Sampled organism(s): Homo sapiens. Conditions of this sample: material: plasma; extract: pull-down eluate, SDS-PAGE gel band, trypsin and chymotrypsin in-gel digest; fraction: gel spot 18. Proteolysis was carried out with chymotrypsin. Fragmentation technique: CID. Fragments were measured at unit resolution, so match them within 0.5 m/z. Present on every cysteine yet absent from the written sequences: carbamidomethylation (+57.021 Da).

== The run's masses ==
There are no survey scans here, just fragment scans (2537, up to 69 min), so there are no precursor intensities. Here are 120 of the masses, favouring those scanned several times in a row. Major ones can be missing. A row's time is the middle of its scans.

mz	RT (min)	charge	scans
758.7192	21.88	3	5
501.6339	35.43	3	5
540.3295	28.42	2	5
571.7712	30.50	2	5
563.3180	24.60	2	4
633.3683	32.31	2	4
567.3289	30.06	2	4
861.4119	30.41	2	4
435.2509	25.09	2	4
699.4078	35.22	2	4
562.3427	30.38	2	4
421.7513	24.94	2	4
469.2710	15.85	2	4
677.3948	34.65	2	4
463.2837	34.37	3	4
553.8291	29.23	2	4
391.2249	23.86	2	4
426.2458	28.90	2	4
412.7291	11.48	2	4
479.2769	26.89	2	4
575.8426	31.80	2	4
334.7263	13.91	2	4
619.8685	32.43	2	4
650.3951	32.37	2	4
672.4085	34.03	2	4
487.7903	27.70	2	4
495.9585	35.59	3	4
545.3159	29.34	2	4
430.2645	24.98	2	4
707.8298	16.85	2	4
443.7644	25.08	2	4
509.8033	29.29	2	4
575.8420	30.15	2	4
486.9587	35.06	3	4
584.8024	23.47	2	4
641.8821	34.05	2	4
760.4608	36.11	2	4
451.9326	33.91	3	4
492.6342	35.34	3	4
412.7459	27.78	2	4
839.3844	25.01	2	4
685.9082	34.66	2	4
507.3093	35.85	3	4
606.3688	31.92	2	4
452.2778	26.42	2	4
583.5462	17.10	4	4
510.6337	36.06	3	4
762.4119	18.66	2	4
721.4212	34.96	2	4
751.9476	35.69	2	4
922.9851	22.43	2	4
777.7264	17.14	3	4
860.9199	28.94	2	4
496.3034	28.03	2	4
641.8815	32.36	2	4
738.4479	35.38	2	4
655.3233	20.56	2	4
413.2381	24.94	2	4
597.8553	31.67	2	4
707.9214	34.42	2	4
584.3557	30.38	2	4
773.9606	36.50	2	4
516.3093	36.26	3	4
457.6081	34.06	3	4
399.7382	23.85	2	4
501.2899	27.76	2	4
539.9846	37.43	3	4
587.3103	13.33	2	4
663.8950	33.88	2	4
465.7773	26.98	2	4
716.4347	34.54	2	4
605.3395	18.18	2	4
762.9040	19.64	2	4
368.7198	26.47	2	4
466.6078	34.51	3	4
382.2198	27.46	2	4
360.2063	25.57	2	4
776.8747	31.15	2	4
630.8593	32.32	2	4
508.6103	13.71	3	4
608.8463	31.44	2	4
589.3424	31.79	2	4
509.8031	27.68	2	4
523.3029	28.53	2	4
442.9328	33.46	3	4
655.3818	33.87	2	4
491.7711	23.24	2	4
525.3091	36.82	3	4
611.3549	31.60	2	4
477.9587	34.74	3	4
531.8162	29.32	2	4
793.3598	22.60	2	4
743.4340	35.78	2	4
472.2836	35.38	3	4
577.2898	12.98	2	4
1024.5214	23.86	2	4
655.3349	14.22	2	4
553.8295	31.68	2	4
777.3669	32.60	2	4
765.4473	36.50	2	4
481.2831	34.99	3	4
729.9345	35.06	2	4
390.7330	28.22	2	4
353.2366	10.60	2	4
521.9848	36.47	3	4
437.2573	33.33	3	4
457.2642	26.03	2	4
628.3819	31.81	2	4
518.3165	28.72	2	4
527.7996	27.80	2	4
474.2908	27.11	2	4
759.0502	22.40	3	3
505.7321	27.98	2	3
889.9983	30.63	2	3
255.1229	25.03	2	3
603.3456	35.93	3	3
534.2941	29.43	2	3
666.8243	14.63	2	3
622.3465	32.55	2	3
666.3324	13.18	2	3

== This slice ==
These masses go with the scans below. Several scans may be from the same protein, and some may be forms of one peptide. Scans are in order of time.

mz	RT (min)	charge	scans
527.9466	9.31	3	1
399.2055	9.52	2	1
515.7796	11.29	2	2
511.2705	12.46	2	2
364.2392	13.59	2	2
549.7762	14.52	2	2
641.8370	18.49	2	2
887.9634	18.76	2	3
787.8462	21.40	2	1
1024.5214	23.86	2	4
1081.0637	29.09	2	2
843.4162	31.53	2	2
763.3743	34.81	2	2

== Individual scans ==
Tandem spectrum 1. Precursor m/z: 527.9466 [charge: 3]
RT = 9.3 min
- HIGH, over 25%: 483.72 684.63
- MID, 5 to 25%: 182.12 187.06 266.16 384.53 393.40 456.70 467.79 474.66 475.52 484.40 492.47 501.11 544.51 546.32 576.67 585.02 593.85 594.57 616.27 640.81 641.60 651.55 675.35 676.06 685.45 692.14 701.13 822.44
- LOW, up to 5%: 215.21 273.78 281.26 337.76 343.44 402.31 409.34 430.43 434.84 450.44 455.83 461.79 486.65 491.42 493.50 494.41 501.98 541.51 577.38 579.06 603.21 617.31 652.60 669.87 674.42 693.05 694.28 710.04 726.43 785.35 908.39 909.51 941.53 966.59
What each peak is: 182.12 is y1 +Y, 281.26 is y2 +V, 409.34 is y3 +K, 546.32 is y4 +H, 674.42 is y5 +K, 966.59 is y7 +YE, 483.72 is y7^2, 541.51 is y8^2 +D, 576.67 is y9^2 +A, 640.81 is y10^2 +K, 684.63 is y11^2 +S, 215.21 is b2 +TL, 616.27 is b6, 908.39 is b8 +YE, 651.55 is b11^2 +KHK, 701.13 is b12^2 +V, 467.79 is b12^3, 675.35 is y11-H2O^2, 692.14 is b12-H2O^2, 187.06 is a2, 617.31 is b6 13C, 909.51 is b8 13C
Peptide: TLSKADYEKHKVY (99%)

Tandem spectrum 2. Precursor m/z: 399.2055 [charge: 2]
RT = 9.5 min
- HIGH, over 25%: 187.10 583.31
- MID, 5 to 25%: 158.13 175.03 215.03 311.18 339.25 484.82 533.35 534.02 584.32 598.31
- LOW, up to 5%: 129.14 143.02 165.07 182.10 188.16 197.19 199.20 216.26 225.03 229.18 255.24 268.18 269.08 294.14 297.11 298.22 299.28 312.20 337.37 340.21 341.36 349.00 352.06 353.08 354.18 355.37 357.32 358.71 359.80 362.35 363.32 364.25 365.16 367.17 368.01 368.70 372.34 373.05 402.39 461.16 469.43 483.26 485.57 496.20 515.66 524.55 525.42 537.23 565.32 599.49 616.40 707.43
Relative to scan 1, this peptide measures about 784.42 Da lighter. Recurring here: scan 1's b2, b6 and y1.
What each peak is: 182.10 is y1 +Y, 368.01 is y3 +AD, 496.20 is y4 +K, 583.31 is y5 +S, 215.03 is b2 +TL, 616.40 is b6, 565.32 is y5-H2O, 483.26 is b5-H2O, 598.31 is b6-H2O, 187.10 is a2, 584.32 is y5 13C, 599.49 is b6-H2O 13C
Peptide: TLSKADY (99%)

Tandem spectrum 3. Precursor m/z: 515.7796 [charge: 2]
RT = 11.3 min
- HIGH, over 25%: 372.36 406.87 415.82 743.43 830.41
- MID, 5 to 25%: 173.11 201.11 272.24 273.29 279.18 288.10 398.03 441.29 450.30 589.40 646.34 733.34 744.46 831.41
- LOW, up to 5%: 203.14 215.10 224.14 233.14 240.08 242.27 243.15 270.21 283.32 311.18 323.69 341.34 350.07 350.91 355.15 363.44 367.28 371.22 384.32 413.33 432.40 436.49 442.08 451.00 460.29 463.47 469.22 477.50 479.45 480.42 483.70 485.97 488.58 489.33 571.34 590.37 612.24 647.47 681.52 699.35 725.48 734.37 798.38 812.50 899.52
What each peak is: 233.14 is y2 +TL, 460.29 is y4 +RA, 589.40 is y5 +E, 646.34 is y6 +G, 743.43 is y7 +P, 372.36 is y7^2, 830.41 is y8 +S, 415.82 is y8^2, 201.11 is b2 +SL, 288.10 is b3 +S, 798.38 is b8, 899.52 is b9 +T, 725.48 is y7-H2O, 812.50 is y8-H2O, 406.87 is y8-H2O^2, 270.21 is b3-H2O, 441.29 is b9-H2O^2, 173.11 is a2, 699.35 is a7, 590.37 is y5 13C, 647.47 is y6 13C, 744.46 is y7 13C, 831.41 is y8 13C
Peptide: SLSPGERATL (99%)

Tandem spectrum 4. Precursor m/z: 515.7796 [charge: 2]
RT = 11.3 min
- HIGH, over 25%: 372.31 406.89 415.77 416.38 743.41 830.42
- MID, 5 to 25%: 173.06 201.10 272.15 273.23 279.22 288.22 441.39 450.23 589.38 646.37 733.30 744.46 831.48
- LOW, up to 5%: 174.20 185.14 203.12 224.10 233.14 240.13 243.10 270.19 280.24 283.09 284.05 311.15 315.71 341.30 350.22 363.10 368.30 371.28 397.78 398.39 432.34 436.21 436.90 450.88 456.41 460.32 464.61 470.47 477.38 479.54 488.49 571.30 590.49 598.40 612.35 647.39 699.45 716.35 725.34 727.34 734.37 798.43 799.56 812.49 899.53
The same precursor as scan 3 and at about the same time. The peaks in common include scan 3's y2, y4, y5, y6, y7, y7^2, y8 and y8^2.
What each peak is: 233.14 is y2 +TL, 460.32 is y4 +RA, 589.38 is y5 +E, 646.37 is y6 +G, 743.41 is y7 +P, 372.31 is y7^2, 830.42 is y8 +S, 415.77 is y8^2, 201.10 is b2 +SL, 288.22 is b3 +S, 727.34 is b7, 798.43 is b8 +A, 899.53 is b9 +T, 450.23 is b9^2, 725.34 is y7-H2O, 812.49 is y8-H2O, 406.89 is y8-H2O^2, 270.19 is b3-H2O, 441.39 is b9-H2O^2, 173.06 is a2, 699.45 is a7, 590.49 is y5 13C, 647.39 is y6 13C, 744.46 is y7 13C, 799.56 is b8 13C, 831.48 is y8 13C
Peptide: SLSPGERATL (99%)

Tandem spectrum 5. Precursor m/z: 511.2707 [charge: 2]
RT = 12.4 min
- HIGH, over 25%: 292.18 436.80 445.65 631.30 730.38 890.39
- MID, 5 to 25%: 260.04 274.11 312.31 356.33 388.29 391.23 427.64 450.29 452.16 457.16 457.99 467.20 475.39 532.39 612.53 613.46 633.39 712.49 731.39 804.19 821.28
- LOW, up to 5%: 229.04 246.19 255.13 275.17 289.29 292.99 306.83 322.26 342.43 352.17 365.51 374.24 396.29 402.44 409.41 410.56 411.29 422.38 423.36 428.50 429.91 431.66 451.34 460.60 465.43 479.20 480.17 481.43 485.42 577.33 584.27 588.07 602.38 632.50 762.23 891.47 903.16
What each peak is: 292.18 is y2 +CL, 391.23 is y3 +V, 577.33 is y5 +SV, 374.24 is b4, 532.39 is b6 +AS, 631.30 is b7 +V, 730.38 is b8 +V, 890.39 is b9 +C, 274.11 is y2-H2O, 255.13 is b3-H2O, 356.33 is b4-H2O, 712.49 is b8-H2O, 445.65 is b9^2 or b5, 632.50 is b7 13C, 891.47 is b9 13C
Peptide: KSGTASVVCL (99%)

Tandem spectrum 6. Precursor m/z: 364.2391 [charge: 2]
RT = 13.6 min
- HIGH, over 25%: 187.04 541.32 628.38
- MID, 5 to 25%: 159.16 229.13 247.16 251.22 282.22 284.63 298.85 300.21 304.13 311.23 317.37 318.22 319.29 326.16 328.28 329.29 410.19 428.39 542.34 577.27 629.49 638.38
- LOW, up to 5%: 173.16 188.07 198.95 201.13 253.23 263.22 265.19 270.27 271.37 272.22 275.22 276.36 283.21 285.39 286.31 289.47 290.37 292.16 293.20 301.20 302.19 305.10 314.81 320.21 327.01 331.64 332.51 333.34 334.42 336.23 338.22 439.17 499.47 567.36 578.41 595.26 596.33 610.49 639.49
What each peak is: 229.13 is y2 +PL, 541.32 is y5 +LKA, 628.38 is y6 +S, 187.04 is b2 +VS, 596.33 is b6, 298.85 is b6^2, 159.16 is a2, 300.21 is y3 or b3, 428.39 is y4 or b4, 542.34 is y5 13C, 629.49 is y6 13C
Peptide: VSLKAPL (99%)

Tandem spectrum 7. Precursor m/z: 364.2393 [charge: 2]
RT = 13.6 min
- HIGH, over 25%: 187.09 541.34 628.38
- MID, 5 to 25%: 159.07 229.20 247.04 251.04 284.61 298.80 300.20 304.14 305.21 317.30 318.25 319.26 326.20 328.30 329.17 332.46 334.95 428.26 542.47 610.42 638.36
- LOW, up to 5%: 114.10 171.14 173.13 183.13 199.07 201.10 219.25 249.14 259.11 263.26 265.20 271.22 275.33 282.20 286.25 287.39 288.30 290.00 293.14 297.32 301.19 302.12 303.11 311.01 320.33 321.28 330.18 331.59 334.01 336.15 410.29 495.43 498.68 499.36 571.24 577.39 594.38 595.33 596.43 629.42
Same precursor as scan 6 and at about the same time. The peaks in common include scan 6's b2, b6, b6^2, y2, y5 and y6.
What each peak is: 229.20 is y2 +PL, 541.34 is y5 +LKA, 628.38 is y6 +S, 187.09 is b2 +VS, 499.36 is b5 +LKA, 596.43 is b6 +P, 298.80 is b6^2, 114.10 is y1-H2O, 610.42 is y6-H2O, 159.07 is a2, 300.20 is y3 or b3, 428.26 is y4 or b4, 542.47 is y5 13C, 629.42 is y6 13C
Peptide: VSLKAPL (90%); VSLPKLA (10%)
More than one peptide fits the precursor and some of the fragments.

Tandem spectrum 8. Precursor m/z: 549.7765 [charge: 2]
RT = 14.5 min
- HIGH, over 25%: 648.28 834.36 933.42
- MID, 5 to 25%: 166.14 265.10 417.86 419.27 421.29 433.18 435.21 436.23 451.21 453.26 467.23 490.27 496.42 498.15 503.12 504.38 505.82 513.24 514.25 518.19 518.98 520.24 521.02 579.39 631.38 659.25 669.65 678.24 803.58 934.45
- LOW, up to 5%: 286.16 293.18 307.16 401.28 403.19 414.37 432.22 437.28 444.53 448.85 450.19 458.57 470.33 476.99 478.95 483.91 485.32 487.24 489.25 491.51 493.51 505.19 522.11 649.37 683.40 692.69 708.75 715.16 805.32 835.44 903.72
What each peak is: 166.14 is y1 +F, 265.10 is y2 +V, 451.21 is y4 +GE, 579.39 is y5 +Q, 678.24 is y6 +V, 421.29 is b3 +KYE, 520.24 is b4 +V, 648.28 is b5 +Q, 834.36 is b7 +GE, 417.86 is b7^2, 933.42 is b8 +V, 467.23 is b8^2, 433.18 is y4-H2O, 403.19 is b3-H2O, 503.12 is b4-NH3, 649.37 is b5 13C, 835.44 is b7 13C, 934.45 is b8 13C
Peptide: KYEVQGEVF (90%)

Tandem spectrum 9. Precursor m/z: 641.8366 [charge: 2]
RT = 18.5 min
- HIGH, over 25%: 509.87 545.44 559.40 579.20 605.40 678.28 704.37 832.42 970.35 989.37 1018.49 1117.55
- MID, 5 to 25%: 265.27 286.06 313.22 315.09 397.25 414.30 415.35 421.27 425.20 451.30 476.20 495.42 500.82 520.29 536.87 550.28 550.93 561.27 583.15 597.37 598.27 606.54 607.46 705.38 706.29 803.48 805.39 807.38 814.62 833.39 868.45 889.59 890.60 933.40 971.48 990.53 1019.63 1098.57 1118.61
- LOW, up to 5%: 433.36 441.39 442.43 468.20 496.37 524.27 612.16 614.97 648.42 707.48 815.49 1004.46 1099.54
Against scan 8, this peptide measures about 184.12 Da heavier. Recurring here: scan 8's y2, y4, y5 and y6. Moved by the same mass, divided by the ion's charge: scan 8's b3 to 605.40 (b5 here), b4 to 704.37 (b6 here), b5 to 832.42 (b7 here), b7 to 1018.49 (b9 here), b7^2 to 509.87 (b9^2 here).
What each peak is: 265.27 is y2 +VF, 451.30 is y4 +GE, 579.20 is y5 +Q, 678.28 is y6 +V, 807.38 is y7 +E, 970.35 is y8 +Y, 1098.57 is y9 +K, 313.22 is b3 +ALK, 476.20 is b4 +Y, 605.40 is b5 +E, 704.37 is b6 +V, 832.42 is b7 +Q, 889.59 is b8 +G, 1018.49 is b9 +E, 509.87 is b9^2, 1117.55 is b10 +V, 559.40 is b10^2, 561.27 is y5-H2O, 606.54 is b5 13C, 705.38 is b6 13C, 833.39 is b7 13C, 971.48 is y8 13C, 1019.63 is b9 13C, 1118.61 is b10 13C
Peptide: ALKYEVQGEVF (99%)

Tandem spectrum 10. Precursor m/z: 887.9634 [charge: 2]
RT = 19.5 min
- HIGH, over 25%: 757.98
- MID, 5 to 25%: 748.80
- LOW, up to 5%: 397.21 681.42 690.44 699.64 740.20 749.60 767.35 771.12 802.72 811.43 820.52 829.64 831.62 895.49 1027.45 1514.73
What each peak is: 757.98 is y15^2, 1027.45 is b9, 829.64 is b16^2, 748.80 is y15-H2O^2, 820.52 is b16-H2O^2
Peptide: IFPPSDEQLKSGTASVV (90%)

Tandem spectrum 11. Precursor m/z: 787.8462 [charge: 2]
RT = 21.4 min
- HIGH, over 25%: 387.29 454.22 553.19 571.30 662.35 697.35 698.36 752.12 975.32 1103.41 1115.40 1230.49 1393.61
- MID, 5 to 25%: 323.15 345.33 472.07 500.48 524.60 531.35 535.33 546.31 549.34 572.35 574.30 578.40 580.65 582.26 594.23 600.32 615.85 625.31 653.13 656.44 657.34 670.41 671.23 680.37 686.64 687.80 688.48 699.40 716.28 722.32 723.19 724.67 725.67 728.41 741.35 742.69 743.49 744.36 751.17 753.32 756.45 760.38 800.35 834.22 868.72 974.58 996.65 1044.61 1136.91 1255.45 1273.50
What each peak is: 975.32 is y8, 1103.41 is y9 +Q, 1273.50 is y11 +GL, 600.32 is b6, 671.23 is b7 +A, 800.35 is b8 +E, 1115.40 is b11 +DEA, 1230.49 is b12 +D, 1393.61 is b13 +Y, 1255.45 is y11-H2O, 454.22 is b5-H2O, 582.26 is b6-H2O
Peptide: TISGLQAEDEADYY (99%)

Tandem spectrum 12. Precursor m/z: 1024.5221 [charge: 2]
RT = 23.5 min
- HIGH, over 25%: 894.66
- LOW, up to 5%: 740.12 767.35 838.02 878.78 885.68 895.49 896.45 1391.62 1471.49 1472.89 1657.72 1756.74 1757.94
What each peak is: 894.66 is y17^2, 1657.72 is b16, 1756.74 is b17 +V, 1757.94 is b17 13C
Peptide: IFPPSDEQLKSGTASVVCL (90%)

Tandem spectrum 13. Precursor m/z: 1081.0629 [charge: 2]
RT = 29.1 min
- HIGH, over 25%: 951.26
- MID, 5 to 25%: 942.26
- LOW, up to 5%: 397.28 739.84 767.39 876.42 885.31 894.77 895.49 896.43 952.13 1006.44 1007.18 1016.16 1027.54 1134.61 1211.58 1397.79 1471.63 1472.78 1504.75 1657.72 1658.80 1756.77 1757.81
What each peak is: 951.26 is y18^2, 1471.63 is b14, 1472.78 is b14 13C
Peptide: IFPPSDEQLKSGTASVVCLL (90%)

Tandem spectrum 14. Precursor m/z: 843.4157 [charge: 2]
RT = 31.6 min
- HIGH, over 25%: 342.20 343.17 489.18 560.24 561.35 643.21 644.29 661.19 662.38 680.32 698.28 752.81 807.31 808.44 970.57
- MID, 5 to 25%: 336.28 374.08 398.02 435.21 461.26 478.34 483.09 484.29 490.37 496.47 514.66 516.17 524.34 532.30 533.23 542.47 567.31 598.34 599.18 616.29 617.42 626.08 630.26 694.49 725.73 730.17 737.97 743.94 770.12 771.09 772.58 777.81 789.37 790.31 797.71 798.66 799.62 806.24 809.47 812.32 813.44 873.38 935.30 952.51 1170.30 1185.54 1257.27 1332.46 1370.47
What each peak is: 616.29 is y5, 970.57 is y8 +QPE, 1170.30 is y10 +SL, 1370.47 is y12 +IS, 516.17 is b5, 1185.54 is b11, 598.34 is y5-H2O
Peptide: TLTISSLQPEDFATY (85%)

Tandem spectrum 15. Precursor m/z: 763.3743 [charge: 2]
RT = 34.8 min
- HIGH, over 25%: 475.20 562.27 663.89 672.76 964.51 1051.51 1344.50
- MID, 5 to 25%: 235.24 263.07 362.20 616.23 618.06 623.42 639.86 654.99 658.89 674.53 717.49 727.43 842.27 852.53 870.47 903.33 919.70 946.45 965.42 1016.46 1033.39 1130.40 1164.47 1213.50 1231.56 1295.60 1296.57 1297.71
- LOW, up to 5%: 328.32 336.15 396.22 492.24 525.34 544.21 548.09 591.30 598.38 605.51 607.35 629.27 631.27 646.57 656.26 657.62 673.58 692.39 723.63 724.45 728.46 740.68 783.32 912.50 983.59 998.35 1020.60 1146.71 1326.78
What each peak is: 396.22 is y3 +TIY, 623.42 is y5 +IN, 964.51 is y8 +PDE, 1051.51 is y9 +S, 1164.47 is y10 +L, 263.07 is b2 +DF, 362.20 is b3 +V, 475.20 is b4 +L, 562.27 is b5 +S, 903.33 is b8 +PDE, 1016.46 is b9 +I, 1130.40 is b10 +N, 1231.56 is b11 +T, 1344.50 is b12 +I, 492.24 is y4-H2O, 946.45 is y8-H2O, 1033.39 is y9-H2O, 544.21 is b5-H2O, 998.35 is b9-H2O, 1213.50 is b11-H2O, 235.24 is a2, 631.27 is a6, 965.42 is y8 13C
Peptide: DFVLSPDEINTIY (99%)

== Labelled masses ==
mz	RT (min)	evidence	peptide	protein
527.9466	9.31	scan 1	TLSKADYEKHKVY	IGKC (or a close relative)
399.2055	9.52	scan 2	TLSKADY	IGKC (or a close relative)
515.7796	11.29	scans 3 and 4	SLSPGERATL	IGKV3D-20 (or a close relative)
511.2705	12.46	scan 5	KSGTASVVCL	IGKC (or a close relative)
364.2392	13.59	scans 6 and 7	VSLKAPL	CRP
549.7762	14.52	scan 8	KYEVQGEVF	CRP
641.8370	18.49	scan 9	ALKYEVQGEVF	CRP
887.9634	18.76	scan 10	IFPPSDEQLKSGTASVV	IGKC (or a close relative)
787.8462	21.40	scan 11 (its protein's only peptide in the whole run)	TISGLQAEDEADYY	IGLV2-11 (or a close relative) (rests on one peptide)
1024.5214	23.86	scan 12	IFPPSDEQLKSGTASVVCL	IGKC (or a close relative)
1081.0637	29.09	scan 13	IFPPSDEQLKSGTASVVCLL	IGKC (or a close relative)
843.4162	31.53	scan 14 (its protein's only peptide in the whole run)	TLTISSLQPEDFATY	IGKV1D-12 (or a close relative) (rests on one peptide)
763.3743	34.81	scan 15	DFVLSPDEINTIY	CRP

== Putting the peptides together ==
- Scans 1, 2, 5, 10, 12 and 13: 6 peptides of Immunoglobulin kappa constant (IGKC, P01834). These scans cover residues 10-29 and 73-85 of its 107 residues. Each could also come from a close relative.
- Scans 6, 7, 8, 9 and 15: 4 peptides of C-reactive protein (CRP, P02741). These scans cover residues 38-44, 181-193 and 207-217 of its 224 residues.